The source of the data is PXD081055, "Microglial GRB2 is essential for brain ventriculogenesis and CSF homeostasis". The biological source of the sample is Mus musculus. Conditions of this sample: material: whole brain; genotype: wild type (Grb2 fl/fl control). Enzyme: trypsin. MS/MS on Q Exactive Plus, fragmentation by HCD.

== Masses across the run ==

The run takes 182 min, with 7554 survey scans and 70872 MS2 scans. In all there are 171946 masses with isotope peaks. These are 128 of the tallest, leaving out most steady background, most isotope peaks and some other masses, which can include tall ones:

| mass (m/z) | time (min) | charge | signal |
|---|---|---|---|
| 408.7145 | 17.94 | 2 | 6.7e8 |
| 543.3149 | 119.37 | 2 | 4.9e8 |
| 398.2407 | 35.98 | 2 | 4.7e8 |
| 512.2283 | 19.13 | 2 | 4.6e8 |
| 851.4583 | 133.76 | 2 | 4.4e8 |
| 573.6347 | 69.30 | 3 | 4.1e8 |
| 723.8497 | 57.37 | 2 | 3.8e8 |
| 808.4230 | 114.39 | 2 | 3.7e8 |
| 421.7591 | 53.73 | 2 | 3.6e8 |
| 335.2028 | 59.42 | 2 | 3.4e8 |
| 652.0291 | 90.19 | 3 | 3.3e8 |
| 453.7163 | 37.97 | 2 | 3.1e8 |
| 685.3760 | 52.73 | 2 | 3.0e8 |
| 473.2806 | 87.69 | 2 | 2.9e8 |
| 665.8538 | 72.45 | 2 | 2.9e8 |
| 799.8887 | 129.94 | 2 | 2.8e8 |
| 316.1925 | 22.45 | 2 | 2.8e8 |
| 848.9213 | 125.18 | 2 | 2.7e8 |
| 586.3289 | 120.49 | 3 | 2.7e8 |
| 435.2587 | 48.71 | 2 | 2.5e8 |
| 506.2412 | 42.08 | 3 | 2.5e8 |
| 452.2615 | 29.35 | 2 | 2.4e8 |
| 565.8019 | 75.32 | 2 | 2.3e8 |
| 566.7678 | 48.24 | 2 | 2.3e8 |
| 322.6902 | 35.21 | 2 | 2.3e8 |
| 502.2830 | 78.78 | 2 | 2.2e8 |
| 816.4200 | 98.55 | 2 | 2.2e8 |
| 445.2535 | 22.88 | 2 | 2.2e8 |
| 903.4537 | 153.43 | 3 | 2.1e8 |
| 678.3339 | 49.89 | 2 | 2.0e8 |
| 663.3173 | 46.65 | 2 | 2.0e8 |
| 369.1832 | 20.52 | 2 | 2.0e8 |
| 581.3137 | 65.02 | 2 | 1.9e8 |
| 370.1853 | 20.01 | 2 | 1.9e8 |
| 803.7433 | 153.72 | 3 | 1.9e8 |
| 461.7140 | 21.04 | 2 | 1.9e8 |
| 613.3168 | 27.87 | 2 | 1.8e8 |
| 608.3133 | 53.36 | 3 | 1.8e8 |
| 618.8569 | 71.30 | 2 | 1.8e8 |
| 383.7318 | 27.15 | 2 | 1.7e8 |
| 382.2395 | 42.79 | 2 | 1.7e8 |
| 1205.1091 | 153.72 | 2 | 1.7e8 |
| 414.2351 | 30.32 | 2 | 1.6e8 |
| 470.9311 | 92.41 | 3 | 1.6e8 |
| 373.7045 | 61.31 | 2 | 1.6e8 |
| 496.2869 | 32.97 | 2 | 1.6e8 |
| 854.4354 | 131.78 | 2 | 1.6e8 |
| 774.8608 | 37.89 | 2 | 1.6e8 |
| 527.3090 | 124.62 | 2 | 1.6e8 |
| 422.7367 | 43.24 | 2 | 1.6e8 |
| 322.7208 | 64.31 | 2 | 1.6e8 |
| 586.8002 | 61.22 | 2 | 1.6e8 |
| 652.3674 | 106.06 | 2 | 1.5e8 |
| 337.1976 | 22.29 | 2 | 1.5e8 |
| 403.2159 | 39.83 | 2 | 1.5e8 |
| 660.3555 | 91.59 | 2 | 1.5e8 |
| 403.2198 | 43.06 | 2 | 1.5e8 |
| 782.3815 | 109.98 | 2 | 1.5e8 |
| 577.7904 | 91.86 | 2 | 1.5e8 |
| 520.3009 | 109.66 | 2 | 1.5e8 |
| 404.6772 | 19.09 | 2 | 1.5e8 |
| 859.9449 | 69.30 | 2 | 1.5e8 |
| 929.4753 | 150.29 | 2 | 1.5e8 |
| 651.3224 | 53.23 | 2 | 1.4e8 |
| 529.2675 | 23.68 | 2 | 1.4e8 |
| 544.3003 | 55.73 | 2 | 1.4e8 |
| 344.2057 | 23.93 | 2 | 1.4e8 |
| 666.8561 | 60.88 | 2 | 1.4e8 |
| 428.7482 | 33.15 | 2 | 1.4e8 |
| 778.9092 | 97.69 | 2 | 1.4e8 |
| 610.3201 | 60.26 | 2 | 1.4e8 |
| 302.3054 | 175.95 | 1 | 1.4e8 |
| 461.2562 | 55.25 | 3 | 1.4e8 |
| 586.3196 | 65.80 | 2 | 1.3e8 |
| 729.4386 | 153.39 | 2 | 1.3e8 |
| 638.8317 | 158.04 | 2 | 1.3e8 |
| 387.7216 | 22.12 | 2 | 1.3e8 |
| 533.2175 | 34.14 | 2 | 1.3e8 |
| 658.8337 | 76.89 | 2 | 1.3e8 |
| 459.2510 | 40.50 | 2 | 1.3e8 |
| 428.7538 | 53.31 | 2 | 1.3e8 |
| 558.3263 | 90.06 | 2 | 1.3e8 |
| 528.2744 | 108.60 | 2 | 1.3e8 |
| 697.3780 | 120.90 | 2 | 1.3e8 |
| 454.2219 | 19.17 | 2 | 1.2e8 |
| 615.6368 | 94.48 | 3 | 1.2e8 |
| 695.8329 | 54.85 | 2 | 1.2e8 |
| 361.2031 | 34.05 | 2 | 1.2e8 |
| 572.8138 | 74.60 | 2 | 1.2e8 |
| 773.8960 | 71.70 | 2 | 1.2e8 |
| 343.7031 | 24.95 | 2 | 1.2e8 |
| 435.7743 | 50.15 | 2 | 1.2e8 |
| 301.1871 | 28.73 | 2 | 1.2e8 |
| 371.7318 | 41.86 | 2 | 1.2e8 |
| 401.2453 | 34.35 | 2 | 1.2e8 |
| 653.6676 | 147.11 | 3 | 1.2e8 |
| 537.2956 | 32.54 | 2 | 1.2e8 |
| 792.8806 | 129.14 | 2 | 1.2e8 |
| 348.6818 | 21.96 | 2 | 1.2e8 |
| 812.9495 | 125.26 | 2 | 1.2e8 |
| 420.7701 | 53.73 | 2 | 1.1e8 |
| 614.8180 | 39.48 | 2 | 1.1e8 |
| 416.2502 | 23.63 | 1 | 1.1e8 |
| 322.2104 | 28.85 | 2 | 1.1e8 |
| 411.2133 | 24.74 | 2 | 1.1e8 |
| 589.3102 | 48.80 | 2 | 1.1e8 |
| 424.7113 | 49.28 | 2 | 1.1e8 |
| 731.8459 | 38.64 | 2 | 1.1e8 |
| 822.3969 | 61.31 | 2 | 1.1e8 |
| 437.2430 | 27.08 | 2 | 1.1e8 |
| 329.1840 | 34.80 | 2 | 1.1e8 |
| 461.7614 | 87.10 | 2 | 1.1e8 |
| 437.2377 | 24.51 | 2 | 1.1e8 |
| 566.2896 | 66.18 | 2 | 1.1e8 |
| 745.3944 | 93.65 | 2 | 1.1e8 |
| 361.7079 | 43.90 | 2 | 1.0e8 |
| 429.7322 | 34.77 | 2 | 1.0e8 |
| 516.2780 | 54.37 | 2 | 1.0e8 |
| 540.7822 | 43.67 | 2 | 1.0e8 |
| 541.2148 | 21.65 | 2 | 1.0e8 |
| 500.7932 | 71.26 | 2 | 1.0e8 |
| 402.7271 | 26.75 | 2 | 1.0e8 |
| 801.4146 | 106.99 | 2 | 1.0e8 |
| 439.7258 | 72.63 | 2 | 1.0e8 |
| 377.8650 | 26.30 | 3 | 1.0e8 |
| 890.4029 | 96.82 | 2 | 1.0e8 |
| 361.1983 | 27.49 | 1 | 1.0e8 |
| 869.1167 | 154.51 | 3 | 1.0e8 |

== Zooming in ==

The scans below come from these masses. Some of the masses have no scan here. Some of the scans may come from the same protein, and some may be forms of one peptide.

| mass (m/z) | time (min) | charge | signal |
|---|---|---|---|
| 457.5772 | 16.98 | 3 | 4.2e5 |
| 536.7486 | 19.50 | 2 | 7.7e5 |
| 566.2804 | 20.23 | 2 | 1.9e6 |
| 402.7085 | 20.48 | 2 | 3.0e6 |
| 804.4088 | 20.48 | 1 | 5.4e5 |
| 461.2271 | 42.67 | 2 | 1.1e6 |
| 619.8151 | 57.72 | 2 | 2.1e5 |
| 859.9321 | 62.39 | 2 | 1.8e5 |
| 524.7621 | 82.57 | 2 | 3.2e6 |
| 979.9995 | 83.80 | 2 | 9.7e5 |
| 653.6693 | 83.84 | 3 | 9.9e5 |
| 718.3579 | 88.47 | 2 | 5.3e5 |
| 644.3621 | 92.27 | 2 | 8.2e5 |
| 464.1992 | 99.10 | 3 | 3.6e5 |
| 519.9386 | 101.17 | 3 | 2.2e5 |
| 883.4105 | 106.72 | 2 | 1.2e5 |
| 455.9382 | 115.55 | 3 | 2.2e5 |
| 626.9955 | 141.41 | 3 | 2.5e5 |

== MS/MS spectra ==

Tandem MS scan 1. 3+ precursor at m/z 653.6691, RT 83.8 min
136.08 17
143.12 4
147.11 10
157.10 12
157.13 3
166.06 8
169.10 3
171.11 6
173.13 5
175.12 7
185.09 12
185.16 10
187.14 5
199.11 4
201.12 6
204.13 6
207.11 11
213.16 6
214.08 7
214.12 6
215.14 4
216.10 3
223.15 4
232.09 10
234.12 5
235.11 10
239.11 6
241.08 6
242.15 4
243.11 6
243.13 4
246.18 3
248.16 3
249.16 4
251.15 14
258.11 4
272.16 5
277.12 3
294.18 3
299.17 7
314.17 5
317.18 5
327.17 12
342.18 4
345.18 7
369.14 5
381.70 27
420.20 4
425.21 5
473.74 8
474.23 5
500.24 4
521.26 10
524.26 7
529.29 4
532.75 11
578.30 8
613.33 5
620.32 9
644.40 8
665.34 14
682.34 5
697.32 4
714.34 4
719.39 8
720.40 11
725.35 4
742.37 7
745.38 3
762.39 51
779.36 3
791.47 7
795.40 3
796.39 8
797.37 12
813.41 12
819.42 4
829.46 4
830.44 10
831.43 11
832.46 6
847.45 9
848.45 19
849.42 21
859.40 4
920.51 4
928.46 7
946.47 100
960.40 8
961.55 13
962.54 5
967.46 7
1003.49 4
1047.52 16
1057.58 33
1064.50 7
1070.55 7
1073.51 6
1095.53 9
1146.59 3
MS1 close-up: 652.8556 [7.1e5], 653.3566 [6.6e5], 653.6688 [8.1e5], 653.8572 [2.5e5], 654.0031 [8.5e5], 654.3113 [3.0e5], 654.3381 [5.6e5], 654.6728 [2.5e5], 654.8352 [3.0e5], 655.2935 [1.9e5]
Proposed sequence: VNQSALEAVTPSPSFQQR
How sure: very high
Marked peaks: 175.12 (y1); 214.12 (b2); 272.16 (int(SAL)); 314.17 (int(ALE)); 342.18 (b3); 381.70 (y6^2+); 425.21 (y7^2+); 473.74 (y8^2+); 500.24 (b5); 524.26 (y9^2+); 578.30 (y4); 613.33 (b6); 665.34 (y5); 725.35 (b7-17); 742.37 (b7); 762.39 (y6); 795.40 (b8-18); 796.39 (b8-17); 813.41 (b8); 849.42 (y7); 928.46 (y8-18); 946.47 (y8); 1047.52 (y9); 1146.59 (y10)

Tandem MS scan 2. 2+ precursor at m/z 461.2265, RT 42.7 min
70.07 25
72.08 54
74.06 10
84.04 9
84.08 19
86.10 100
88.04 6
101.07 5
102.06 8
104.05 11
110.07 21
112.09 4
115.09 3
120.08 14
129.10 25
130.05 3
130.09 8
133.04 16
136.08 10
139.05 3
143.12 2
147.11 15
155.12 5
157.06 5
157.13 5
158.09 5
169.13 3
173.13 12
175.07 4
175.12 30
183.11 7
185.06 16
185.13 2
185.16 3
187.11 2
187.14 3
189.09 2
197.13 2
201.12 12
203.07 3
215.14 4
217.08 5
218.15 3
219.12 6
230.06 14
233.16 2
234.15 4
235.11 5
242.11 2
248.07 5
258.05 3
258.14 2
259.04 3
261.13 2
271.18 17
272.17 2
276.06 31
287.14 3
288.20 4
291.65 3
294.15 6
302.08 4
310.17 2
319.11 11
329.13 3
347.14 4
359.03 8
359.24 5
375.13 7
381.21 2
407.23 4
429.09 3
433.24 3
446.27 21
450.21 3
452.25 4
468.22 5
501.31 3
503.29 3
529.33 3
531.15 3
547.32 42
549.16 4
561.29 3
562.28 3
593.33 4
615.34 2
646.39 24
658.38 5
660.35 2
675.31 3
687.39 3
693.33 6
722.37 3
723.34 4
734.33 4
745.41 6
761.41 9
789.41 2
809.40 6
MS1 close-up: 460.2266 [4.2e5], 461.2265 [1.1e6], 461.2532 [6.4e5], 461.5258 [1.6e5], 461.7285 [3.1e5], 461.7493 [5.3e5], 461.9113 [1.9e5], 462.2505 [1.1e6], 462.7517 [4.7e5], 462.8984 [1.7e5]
Proposed sequence: C[+57.0215]DVTSALR
How sure: very high
Marked peaks: 72.08 (immonium V); 74.06 (immonium T); 86.10 (immonium L/I); 88.04 (immonium D); 112.09 (immonium R-17); 133.04 (a1); 157.13 (int(AL-28)); 158.09 (y1-17); 173.13 (int(VT-28)); 175.12 (y1); 183.11 (int(VT-18)); 185.13 (int(AL)); 189.09 (int(TS)); 201.12 (int(VT)); 248.07 (a2); 258.05 (b2-18); 271.18 (y2-17); 276.06 (b2); 288.20 (y2); 347.14 (a3); 359.24 (y3); 375.13 (b3); 381.21 (y7^2+); 446.27 (y4); 547.32 (y5); 646.39 (y6); 761.41 (y7)

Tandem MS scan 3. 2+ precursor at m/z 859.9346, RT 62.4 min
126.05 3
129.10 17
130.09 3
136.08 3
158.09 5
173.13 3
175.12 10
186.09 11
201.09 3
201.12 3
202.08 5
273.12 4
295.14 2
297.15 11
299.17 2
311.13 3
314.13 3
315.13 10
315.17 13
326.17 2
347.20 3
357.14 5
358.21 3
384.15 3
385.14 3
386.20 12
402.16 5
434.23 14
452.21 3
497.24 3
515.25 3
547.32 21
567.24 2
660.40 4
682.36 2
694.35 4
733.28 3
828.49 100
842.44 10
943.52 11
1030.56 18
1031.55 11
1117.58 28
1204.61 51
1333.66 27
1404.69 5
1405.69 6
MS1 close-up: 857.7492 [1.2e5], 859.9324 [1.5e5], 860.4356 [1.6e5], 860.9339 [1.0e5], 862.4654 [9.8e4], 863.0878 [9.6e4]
Proposed sequence: LSNAESSSDPAILSTAR
How sure: very high
Marked peaks: 158.09 (y1-17); 173.13 (a2); 175.12 (y1); 186.09 (int(NA)); 201.09 (int(AE)); 201.12 (b2); 202.08 (int(SN)); 273.12 (int(SNA)); 297.15 (b3-18); 315.13 (int(NAE)); 315.17 (b3); 347.20 (y3); 358.21 (a4); 386.20 (b4); 402.16 (int(SNAE)); 434.23 (y4); 497.24 (b5-18); 515.25 (b5); 547.32 (y5); 660.40 (y6); 828.49 (y8); 943.52 (y9); 1030.56 (y10); 1117.58 (y11); 1204.61 (y12); 1333.66 (y13); 1404.69 (y14); 1405.69 (y14 13C)

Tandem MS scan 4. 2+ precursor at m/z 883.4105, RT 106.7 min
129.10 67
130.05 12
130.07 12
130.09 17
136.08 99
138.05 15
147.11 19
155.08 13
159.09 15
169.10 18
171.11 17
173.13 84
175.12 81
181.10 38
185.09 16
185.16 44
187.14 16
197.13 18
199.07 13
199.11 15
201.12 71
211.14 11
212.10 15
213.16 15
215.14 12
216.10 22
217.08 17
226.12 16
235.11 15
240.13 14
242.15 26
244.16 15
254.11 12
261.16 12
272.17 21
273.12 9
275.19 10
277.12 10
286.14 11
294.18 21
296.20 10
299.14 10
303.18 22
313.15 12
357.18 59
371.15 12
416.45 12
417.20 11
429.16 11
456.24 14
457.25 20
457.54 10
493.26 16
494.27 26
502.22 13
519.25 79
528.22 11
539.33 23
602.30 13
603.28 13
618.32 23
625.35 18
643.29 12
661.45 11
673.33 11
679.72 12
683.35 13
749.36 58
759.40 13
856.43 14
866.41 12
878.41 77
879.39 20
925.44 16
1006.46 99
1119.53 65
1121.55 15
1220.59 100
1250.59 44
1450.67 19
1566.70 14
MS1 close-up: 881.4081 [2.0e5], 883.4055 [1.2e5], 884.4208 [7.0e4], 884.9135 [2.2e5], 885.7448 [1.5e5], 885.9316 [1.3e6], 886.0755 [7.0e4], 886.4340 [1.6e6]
Proposed sequence: SLDTETLQEMVSEQR
How sure: high
Marked peaks: 173.13 (a2); 175.12 (y1); 187.14 (int(TL-28)); 197.13 (int(TL-18)); 199.07 (int(DT-18)); 201.12 (b2); 215.14 (int(TL)); 217.08 (int(DT)); 242.15 (int(LQ)); 303.18 (y2); 417.20 (b4); 502.22 (y4-17); 519.25 (y4); 528.22 (b5-18); 602.30 (y10-17^2+); 618.32 (y5); 749.36 (y6); 878.41 (y7); 1006.46 (y8); 1119.53 (y9); 1220.59 (y10); 1450.67 (y12)

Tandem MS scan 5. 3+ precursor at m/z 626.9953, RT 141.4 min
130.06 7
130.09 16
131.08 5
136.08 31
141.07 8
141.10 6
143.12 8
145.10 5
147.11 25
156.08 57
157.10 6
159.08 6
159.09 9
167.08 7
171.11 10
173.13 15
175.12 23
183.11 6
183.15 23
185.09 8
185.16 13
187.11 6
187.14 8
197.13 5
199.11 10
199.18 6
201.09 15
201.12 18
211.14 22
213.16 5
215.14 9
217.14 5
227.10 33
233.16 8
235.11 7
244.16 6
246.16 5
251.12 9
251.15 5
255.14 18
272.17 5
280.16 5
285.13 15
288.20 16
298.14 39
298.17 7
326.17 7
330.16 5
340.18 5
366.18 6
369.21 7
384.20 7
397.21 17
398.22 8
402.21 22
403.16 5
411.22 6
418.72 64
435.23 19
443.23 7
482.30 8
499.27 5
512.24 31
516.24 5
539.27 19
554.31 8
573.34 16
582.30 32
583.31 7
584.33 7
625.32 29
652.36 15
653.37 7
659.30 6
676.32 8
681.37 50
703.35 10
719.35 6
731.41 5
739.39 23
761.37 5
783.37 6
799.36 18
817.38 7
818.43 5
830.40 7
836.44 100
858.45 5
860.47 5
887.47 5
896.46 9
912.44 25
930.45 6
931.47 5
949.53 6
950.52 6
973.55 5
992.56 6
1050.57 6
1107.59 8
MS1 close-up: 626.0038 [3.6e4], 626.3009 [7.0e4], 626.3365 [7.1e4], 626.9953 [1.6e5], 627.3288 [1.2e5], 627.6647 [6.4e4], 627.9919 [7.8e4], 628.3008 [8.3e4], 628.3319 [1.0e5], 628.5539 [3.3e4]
Proposed sequence: LPEAVDFGTLPSLHFVH
How sure: very high
Marked peaks: 156.08 (y1); 183.15 (a2); 211.14 (b2); 255.14 (y2); 298.14 (int(PEA)); 340.18 (b3); 369.21 (int(GTLP)); 384.20 (y3-18); 397.21 (int(PEAV)); 398.22 (int(LHF)); 402.21 (y3); 411.22 (b4); 418.72 (y7^2+); 435.23 (int(PSLH)); 512.24 (int(PEAVD)); 539.27 (y4); 625.32 (b6); 652.36 (y5); 681.37 (int(PSLHFV)); 739.39 (y6); 818.43 (y7-18); 836.44 (y7); 912.44 (b9-18); 930.45 (b9); 949.53 (y8); 1050.57 (y9); 1107.59 (y10)

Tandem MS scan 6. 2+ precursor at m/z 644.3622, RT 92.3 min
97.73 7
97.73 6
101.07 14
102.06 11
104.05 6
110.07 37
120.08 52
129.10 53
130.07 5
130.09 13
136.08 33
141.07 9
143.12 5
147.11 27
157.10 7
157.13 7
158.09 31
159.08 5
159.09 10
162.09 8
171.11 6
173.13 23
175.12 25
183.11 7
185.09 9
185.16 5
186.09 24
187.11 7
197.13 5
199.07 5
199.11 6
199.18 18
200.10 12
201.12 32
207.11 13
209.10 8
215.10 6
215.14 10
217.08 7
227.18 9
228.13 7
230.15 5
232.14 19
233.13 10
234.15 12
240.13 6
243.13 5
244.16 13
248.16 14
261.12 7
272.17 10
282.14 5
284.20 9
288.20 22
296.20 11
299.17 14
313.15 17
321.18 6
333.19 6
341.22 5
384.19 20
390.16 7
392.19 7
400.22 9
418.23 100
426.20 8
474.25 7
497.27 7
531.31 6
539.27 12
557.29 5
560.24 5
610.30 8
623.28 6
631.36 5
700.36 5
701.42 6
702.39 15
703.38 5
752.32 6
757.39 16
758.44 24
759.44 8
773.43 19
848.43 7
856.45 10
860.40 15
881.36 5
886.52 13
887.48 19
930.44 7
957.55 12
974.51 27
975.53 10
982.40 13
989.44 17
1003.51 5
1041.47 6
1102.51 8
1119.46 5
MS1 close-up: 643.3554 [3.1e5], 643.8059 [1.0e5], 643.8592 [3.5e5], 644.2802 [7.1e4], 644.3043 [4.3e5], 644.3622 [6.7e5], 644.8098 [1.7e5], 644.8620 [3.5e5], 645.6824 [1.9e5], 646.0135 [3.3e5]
Proposed sequence: LSLSEGGLIPSSK
How sure: very high
Marked peaks: 102.06 (immonium E); 129.10 (y1-18); 130.09 (y1-17); 147.11 (y1); 173.13 (a2); 183.11 (b2-18); 201.12 (b2); 228.13 (int(GGL)); 234.15 (y2); 284.20 (int(GLI)); 296.20 (b3-18); 321.18 (y3); 341.22 (int(GGLI)); 400.22 (y4-18); 418.23 (y4); 531.31 (y5); 701.42 (y7); 758.44 (y8); 887.48 (y9); 974.51 (y10)

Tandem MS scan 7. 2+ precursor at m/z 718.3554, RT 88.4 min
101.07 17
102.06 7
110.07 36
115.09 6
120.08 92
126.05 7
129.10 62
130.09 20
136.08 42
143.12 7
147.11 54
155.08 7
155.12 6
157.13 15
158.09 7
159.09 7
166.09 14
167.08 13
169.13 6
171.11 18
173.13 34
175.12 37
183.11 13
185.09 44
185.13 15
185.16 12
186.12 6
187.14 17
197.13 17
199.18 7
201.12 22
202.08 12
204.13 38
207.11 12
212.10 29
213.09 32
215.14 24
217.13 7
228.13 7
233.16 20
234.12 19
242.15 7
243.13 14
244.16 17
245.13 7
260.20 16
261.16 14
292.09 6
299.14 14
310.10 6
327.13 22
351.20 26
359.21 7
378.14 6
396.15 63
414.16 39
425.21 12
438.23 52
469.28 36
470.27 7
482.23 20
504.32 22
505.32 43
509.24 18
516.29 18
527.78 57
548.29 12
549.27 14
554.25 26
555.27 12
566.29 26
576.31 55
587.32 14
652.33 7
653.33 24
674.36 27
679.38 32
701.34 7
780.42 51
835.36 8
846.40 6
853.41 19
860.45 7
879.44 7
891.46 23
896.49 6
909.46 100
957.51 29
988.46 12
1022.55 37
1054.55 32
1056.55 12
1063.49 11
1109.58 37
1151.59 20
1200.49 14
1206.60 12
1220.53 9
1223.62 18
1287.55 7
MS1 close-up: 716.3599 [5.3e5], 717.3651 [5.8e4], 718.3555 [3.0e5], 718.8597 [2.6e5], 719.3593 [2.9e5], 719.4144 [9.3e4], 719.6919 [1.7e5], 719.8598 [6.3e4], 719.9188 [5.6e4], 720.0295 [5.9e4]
Proposed sequence: DPNSIETLQSFGK
How sure: very high
Marked peaks: 101.07 (immonium Q); 102.06 (immonium E); 120.08 (immonium F); 129.10 (y1-18); 130.09 (y1-17); 147.11 (y1); 173.13 (int(SI-28)); 183.11 (int(SI-18)); 185.09 (a2); 186.12 (y2-18); 187.14 (int(TL-28)); 197.13 (int(TL-18)); 201.12 (int(SI)); 202.08 (int(NS)); 204.13 (y2); 212.10 (int(PN)); 213.09 (b2); 215.14 (int(TL)); 242.15 (int(LQ)); 243.13 (int(IE)); 299.14 (a3); 310.10 (b3-17); 327.13 (b3); 351.20 (y3); 396.15 (b4-18); 414.16 (b4); 438.23 (y4); 509.24 (b5-18); 548.29 (y5-18); 549.27 (y5-17); 566.29 (y5); 652.33 (y12-17^2+); 679.38 (y6); 780.42 (y7); 891.46 (y8-18); 909.46 (y8); 1022.55 (y9); 1109.58 (y10); 1206.60 (y11-17); 1223.62 (y11)

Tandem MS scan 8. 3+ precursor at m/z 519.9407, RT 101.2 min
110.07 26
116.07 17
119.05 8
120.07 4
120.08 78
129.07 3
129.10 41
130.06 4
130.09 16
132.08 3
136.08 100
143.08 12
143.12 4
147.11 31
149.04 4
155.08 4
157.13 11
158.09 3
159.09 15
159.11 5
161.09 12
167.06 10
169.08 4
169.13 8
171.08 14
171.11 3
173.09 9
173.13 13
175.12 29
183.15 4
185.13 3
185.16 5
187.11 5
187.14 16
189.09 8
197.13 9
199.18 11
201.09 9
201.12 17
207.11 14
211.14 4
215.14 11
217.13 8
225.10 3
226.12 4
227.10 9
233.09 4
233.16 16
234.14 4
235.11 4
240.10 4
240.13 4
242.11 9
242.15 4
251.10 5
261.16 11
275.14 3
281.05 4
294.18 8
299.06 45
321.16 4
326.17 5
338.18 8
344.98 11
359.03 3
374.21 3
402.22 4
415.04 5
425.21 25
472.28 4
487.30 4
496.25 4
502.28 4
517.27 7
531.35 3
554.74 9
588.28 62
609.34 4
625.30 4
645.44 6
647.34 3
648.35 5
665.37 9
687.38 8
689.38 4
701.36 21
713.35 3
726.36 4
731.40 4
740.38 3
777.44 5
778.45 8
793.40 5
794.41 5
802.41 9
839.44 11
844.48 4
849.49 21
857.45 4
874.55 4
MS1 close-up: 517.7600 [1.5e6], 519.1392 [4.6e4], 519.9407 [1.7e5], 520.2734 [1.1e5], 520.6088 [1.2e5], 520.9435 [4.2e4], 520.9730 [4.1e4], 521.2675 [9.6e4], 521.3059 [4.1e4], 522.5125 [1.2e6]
Proposed sequence: LTHSGIFTLYSYR
How sure: very high
Marked peaks: 110.07 (immonium H); 120.08 (immonium F); 136.08 (immonium Y); 158.09 (y1-17); 175.12 (y1); 187.14 (a2); 197.13 (b2-18); 215.14 (b2); 321.16 (y2-17); 338.18 (y2); 425.21 (y3); 496.25 (b5); 588.28 (y4); 609.34 (b6); 701.36 (y5); 802.41 (y6); 839.44 (b8-18); 857.45 (b8)

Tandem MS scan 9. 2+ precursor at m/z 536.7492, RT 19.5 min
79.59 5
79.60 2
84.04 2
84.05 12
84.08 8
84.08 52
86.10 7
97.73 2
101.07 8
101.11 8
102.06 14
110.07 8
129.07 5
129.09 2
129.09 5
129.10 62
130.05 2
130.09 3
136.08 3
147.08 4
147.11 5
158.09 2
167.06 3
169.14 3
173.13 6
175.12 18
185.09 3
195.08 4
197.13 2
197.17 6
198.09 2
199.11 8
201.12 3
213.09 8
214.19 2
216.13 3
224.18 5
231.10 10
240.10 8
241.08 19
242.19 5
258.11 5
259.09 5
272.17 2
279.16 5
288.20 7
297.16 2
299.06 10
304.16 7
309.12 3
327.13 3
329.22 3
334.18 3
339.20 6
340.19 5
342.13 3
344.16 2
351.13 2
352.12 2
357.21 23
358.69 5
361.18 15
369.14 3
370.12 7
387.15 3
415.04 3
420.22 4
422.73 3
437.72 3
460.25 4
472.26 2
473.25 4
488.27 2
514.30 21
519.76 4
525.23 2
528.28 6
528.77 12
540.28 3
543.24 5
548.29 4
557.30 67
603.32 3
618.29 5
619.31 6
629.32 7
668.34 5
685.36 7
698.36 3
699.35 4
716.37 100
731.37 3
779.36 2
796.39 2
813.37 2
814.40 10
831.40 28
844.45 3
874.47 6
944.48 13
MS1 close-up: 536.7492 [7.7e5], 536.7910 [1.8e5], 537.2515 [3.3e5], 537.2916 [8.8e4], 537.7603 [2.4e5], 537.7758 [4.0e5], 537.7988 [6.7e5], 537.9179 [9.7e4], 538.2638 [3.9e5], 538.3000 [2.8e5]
Proposed sequence: EEEQPVGER
How sure: very high
Marked peaks: 158.09 (y1-17); 175.12 (y1); 231.10 (a2); 241.08 (b2-18); 259.09 (b2); 279.16 (y5^2+); 304.16 (y2); 334.18 (y6-18^2+); 344.16 (y3-17); 361.18 (y3); 369.14 (int(EEQ-18)); 370.12 (b3-18); 387.15 (int(EEQ)); 460.25 (y4); 540.28 (y5-17); 557.30 (y5); 668.34 (y6-17); 685.36 (y6); 796.39 (y7-18); 814.40 (y7)
Likely co-fragmented peptide: KLDPAQSASR (2+), giving 242.19 (b2); 357.21 (b3); 420.22 (y4); 619.31 (y6); 716.37 (y7); 831.40 (y8); 944.48 (y9)

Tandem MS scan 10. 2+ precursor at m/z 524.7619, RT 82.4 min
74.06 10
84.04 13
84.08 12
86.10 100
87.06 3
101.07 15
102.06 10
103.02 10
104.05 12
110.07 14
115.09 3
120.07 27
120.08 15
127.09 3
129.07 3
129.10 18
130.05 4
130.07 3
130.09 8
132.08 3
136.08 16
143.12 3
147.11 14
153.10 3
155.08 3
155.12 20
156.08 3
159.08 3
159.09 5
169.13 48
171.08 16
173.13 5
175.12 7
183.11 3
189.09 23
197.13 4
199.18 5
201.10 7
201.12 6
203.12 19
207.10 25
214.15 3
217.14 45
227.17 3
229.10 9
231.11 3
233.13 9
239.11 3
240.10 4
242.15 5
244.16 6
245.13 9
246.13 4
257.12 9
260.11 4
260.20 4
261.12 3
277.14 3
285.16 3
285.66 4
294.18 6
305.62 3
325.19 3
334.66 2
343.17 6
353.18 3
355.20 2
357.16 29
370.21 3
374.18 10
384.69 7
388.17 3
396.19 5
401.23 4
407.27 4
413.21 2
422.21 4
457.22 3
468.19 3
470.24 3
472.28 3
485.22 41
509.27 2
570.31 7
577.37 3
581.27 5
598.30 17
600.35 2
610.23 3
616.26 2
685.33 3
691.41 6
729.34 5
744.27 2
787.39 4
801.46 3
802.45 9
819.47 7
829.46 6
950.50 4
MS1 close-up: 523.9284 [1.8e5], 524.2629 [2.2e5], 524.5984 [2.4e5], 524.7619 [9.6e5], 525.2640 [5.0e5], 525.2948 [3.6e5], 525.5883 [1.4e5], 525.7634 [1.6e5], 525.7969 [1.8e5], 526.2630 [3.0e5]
Proposed sequence: not identified

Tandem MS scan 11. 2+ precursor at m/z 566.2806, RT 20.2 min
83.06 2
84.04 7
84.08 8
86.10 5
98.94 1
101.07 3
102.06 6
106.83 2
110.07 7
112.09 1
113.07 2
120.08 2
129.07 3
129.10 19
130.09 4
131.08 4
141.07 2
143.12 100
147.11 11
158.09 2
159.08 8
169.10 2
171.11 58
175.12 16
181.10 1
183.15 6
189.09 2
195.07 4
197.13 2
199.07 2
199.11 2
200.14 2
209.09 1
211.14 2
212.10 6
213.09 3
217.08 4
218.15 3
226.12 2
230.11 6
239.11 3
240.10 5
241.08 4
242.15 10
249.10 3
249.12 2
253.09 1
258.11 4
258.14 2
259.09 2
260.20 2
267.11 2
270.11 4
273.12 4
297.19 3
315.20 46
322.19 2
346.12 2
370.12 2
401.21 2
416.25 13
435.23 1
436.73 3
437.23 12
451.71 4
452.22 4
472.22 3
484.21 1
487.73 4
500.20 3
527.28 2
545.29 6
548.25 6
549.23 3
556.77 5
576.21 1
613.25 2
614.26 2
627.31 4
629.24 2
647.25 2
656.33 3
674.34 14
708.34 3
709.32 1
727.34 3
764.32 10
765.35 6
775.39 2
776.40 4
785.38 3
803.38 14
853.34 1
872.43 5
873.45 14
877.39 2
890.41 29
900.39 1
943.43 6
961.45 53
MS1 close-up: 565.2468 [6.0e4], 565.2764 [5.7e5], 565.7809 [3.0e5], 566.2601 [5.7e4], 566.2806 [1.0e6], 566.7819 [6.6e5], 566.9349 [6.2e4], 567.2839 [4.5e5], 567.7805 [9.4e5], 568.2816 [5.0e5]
Proposed sequence: AVASEEETPAK
How sure: very high
Marked peaks: 84.04 (immonium E-18); 84.08 (immonium K-17); 102.06 (immonium E); 129.10 (y1-18); 130.09 (y1-17); 131.08 (int(AS-28)); 141.07 (int(AS-18)); 143.12 (a2); 147.11 (y1); 159.08 (int(AS)); 169.10 (int(PA)); 171.11 (b2); 181.10 (int(TP-18)); 189.09 (int(SE-28)); 199.07 (int(SE-18)); 199.11 (int(TP)); 200.14 (y2-18); 217.08 (int(SE)); 218.15 (y2); 241.08 (int(EE-18)); 242.15 (b3); 258.14 (int(VAS)); 259.09 (int(EE)); 297.19 (y3-18); 315.20 (y3); 346.12 (int(SEE)); 416.25 (y4); 472.22 (y9-18^2+); 527.28 (y5-18); 545.29 (y5); 656.33 (y6-18); 674.34 (y6); 803.38 (y7); 890.41 (y8); 943.43 (y9-18); 961.45 (y9)

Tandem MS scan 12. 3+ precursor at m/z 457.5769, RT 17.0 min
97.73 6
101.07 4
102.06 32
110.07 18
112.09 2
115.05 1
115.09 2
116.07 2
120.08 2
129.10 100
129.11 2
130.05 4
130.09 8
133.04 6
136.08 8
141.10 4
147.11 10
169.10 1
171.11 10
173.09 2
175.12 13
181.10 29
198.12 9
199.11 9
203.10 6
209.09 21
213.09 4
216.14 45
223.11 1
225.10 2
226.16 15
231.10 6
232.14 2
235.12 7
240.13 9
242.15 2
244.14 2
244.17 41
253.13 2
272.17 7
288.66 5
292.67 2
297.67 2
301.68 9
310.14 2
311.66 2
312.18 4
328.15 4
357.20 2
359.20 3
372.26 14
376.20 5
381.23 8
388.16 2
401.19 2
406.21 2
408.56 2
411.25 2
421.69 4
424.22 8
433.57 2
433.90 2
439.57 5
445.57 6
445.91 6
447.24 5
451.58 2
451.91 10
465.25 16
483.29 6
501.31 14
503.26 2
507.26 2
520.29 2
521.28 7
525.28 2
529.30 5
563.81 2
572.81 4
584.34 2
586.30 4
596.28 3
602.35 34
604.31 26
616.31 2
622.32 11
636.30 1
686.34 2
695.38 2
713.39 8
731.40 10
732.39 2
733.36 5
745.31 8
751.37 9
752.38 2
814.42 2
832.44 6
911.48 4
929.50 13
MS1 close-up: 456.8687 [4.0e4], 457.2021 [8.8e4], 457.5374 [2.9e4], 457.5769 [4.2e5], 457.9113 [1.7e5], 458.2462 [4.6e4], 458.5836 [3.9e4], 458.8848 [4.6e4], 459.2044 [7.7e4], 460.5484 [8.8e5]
Proposed sequence: EPSKPTETEKPK
How sure: very high
Marked peaks: 102.06 (a1); 129.10 (y1-18); 130.09 (y1-17); 147.11 (y1); 198.12 (int(SK-18)); 199.11 (a2); 203.10 (int(TE-28)); 209.09 (b2-18); 213.09 (int(TE-18)); 216.14 (int(SK)); 226.16 (y2-18); 231.10 (int(TE)); 242.15 (y4-18^2+); 244.17 (y2); 292.67 (y5-18^2+); 301.68 (y5^2+); 310.14 (int(PTE-18)); 311.66 (b6-18^2+); 328.15 (int(PTE)); 357.20 (y6-18^2+); 359.20 (int(TEK)); 372.26 (y3); 424.22 (b4-18); 451.58 (parent-18^3+); 451.91 (parent-17^3+); 465.25 (y8^2+); 483.29 (y4-18); 501.31 (y4); 520.29 (y9-18^2+); 521.28 (b5-18); 529.30 (y9^2+); 563.81 (y10-18^2+); 572.81 (y10^2+); 584.34 (y5-18); 602.35 (y5); 622.32 (b6-18); 686.34 (int(PTETEK)); 713.39 (y6-18); 731.40 (y6); 751.37 (b7-18); 814.42 (y7-18); 832.44 (y7); 911.48 (y8-18); 929.50 (y8)

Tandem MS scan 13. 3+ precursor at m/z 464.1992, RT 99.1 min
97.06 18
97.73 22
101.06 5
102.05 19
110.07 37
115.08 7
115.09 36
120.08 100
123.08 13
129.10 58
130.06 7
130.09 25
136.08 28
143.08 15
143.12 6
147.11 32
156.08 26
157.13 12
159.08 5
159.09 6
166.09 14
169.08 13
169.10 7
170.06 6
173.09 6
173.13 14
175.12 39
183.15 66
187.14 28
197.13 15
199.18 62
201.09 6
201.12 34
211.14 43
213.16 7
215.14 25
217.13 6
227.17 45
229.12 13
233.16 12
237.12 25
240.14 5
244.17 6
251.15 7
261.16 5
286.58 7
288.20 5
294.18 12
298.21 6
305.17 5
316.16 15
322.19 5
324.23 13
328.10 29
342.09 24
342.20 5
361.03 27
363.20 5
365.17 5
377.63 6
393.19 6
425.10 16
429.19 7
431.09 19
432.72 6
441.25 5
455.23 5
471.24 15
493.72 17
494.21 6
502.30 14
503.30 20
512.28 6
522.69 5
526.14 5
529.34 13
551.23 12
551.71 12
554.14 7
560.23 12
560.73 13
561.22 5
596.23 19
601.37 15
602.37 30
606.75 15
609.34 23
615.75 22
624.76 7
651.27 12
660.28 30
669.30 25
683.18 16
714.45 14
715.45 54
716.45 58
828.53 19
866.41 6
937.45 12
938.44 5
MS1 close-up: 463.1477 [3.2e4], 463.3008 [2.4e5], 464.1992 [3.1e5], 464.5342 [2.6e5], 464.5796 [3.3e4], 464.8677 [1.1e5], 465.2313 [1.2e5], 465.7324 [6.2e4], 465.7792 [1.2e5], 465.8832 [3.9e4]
Proposed sequence: AAEDEEVPAFFK with a calcium ion in place of two protons (+37.947 Da); the site is not settled
How sure: high
Marked peaks: 102.05 (immonium E); 115.09 (a2); 120.08 (immonium F); 129.10 (y1-18); 130.09 (y1-17); 143.08 (b2); 147.11 (y1); 294.18 (y2); 305.17 (y5^2+); 316.16 (int(PAF)); 425.10 (b4); 441.25 (y3); 512.28 (y4); 551.23 (y9-18^2+); 554.14 (b5); 560.23 (y9^2+); 560.73 (y9^2+ 13C); 609.34 (y5); 615.75 (y10-18^2+); 624.76 (y10^2+); 651.27 (y11-18^2+); 660.28 (y11^2+); 683.18 (b6)

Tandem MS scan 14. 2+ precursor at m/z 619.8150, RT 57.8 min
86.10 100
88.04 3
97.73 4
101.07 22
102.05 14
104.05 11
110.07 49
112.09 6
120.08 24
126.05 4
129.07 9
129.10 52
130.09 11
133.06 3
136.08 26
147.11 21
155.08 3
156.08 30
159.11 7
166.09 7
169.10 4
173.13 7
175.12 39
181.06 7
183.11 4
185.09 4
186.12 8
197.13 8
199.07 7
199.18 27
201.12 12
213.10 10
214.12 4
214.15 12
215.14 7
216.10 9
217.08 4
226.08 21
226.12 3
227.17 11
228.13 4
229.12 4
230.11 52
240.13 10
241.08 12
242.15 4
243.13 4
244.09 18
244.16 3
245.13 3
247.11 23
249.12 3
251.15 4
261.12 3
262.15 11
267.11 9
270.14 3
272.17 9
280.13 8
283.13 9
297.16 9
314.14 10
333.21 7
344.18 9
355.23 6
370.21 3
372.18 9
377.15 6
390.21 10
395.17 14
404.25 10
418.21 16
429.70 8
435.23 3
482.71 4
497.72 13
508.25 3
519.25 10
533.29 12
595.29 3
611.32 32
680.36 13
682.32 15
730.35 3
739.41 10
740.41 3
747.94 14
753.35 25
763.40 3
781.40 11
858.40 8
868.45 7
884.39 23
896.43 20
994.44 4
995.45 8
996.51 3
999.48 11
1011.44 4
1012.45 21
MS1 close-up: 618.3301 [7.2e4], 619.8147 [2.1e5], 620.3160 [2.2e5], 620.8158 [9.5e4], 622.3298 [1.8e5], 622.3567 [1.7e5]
Proposed sequence: LIQMAYESQR
How sure: very high
Marked peaks: 86.10 (immonium L/I); 101.07 (immonium Q); 102.05 (immonium E); 104.05 (immonium M); 112.09 (immonium R-17); 136.08 (immonium Y); 175.12 (y1); 199.18 (a2); 227.17 (b2); 355.23 (b3); 390.21 (y3); 497.72 (y8-18^2+); 519.25 (y4); 682.32 (y5); 753.35 (y6); 884.39 (y7); 994.44 (y8-18); 1012.45 (y8)

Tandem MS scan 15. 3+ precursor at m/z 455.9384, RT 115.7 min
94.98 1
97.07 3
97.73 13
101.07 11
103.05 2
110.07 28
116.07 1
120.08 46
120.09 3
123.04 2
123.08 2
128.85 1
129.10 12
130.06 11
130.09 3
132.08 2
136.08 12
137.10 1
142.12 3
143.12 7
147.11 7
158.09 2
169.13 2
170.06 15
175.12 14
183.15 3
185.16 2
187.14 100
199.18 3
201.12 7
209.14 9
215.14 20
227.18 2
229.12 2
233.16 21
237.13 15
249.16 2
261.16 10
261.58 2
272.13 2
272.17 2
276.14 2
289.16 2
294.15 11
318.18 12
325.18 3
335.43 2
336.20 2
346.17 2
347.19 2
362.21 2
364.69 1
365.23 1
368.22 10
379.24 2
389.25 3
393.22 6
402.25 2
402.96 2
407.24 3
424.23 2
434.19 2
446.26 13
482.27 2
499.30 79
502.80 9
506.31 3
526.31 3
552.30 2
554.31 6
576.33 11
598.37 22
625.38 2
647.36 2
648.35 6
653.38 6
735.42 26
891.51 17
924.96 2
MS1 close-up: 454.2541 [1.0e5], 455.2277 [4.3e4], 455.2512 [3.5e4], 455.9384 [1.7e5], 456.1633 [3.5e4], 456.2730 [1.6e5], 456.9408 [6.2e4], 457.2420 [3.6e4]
Proposed sequence: TLFIGVHVPLGGR
How sure: very high
Marked peaks: 110.07 (immonium H); 120.08 (immonium F); 158.09 (y1-17); 175.12 (y1); 187.14 (a2); 209.14 (int(VH-28)); 215.14 (b2); 233.16 (int(LF-28)); 237.13 (int(VH)); 261.16 (int(LF)); 272.13 (y3-17); 289.16 (y3); 294.15 (int(GVH)); 318.18 (int(FIG)); 336.20 (int(VHV)); 362.21 (b3); 368.22 (y7^2+); 393.22 (int(GVHV)); 402.25 (y4); 407.24 (int(IGVH)); 446.26 (y9^2+); 482.27 (y5-17); 499.30 (y5); 502.80 (y10^2+); 576.33 (y11^2+); 598.37 (y6); 735.42 (y7); 891.51 (y9)

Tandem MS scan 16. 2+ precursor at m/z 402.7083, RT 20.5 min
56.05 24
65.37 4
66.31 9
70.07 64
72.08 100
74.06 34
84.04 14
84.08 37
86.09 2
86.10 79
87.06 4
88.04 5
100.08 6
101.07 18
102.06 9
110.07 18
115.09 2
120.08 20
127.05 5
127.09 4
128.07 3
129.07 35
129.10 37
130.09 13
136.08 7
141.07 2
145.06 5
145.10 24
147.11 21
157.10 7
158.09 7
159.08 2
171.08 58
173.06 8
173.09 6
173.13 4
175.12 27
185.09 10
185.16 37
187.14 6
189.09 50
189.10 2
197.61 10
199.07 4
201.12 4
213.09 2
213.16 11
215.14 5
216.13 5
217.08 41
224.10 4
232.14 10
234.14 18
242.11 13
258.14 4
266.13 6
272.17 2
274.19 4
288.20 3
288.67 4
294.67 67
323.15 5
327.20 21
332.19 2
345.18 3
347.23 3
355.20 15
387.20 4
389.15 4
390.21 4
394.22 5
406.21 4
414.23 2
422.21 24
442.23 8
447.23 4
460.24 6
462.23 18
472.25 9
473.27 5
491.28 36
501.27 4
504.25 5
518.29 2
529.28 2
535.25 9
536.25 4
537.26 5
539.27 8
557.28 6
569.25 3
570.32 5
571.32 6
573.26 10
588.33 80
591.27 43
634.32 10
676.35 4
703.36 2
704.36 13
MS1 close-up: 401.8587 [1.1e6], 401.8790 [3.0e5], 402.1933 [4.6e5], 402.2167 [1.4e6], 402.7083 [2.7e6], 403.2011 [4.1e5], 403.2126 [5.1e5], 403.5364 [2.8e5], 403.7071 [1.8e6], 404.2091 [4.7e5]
Proposed sequence: TDPSGLSK
How sure: very high
Marked peaks: 70.07 (immonium P); 74.06 (a1); 84.08 (immonium K-17); 86.10 (immonium L/I); 88.04 (immonium D); 129.10 (y1-18); 130.09 (y1-17); 147.11 (y1); 189.09 (a2); 199.07 (b2-18); 216.13 (y2-18); 217.08 (b2); 224.10 (int(PSG-18)); 234.14 (y2); 242.11 (int(PSG)); 258.14 (int(SGL)); 294.67 (y6^2+); 345.18 (int(SGLS)); 347.23 (y3); 355.20 (int(PSGL)); 442.23 (int(PSGLS)); 473.27 (y5-18); 491.28 (y5); 570.32 (y6-18); 588.33 (y6); 703.36 (y7)

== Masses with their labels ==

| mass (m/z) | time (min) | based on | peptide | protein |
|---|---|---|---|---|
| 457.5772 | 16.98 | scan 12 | EPSKPTETEKPK | Nefh |
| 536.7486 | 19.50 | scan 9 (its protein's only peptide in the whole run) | EEEQPVGER | Ccsap (rests on one peptide) |
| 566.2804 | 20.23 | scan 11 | AVASEEETPAK | Nefh |
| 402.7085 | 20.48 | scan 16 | TDPSGLSK | Alcam |
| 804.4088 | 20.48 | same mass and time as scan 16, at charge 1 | TDPSGLSK | Alcam |
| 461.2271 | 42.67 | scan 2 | C[+57.0215]DVTSALR | Nefh |
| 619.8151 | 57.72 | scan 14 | LIQMAYESQR | Lrsam1 |
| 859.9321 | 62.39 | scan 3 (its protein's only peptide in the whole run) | LSNAESSSDPAILSTAR | Stn1 (rests on one peptide) |
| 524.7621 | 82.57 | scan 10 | unknown | - |
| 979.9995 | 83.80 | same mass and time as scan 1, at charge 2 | VNQSALEAVTPSPSFQQR | Appl1 |
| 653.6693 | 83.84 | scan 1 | VNQSALEAVTPSPSFQQR | Appl1 |
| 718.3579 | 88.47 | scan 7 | DPNSIETLQSFGK | Pitrm1 |
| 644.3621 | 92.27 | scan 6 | LSLSEGGLIPSSK | Chmp7 |
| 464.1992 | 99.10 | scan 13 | AAEDEEVPAFFK plus a calcium ion in place of two protons (+37.947 Da), site not determined | Dpysl2 |
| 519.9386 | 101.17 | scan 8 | LTHSGIFTLYSYR | Pitrm1 |
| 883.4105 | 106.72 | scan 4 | SLDTETLQEMVSEQR | Lrsam1 |
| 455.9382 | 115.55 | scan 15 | TLFIGVHVPLGGR | Slc4a10 |
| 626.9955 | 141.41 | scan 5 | LPEAVDFGTLPSLHFVH | Grsf1 |

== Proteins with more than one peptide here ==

- Scans 2, 11 and 12: 3 peptides of Neurofilament heavy polypeptide (Nefh, P19246). These scans cover residues 263-270, 962-972 and 999-1010 of its 1090 residues.
- Scans 4 and 14: 2 peptides of E3 ubiquitin-protein ligase LRSAM1 (Lrsam1, Q80ZI6). These scans cover residues 401-410 and 494-508 of its 727 residues.
- Scans 7 and 8: 2 peptides of Presequence protease, mitochondrial (Pitrm1, Q8K411). These scans cover residues 911-936 of its 1036 residues.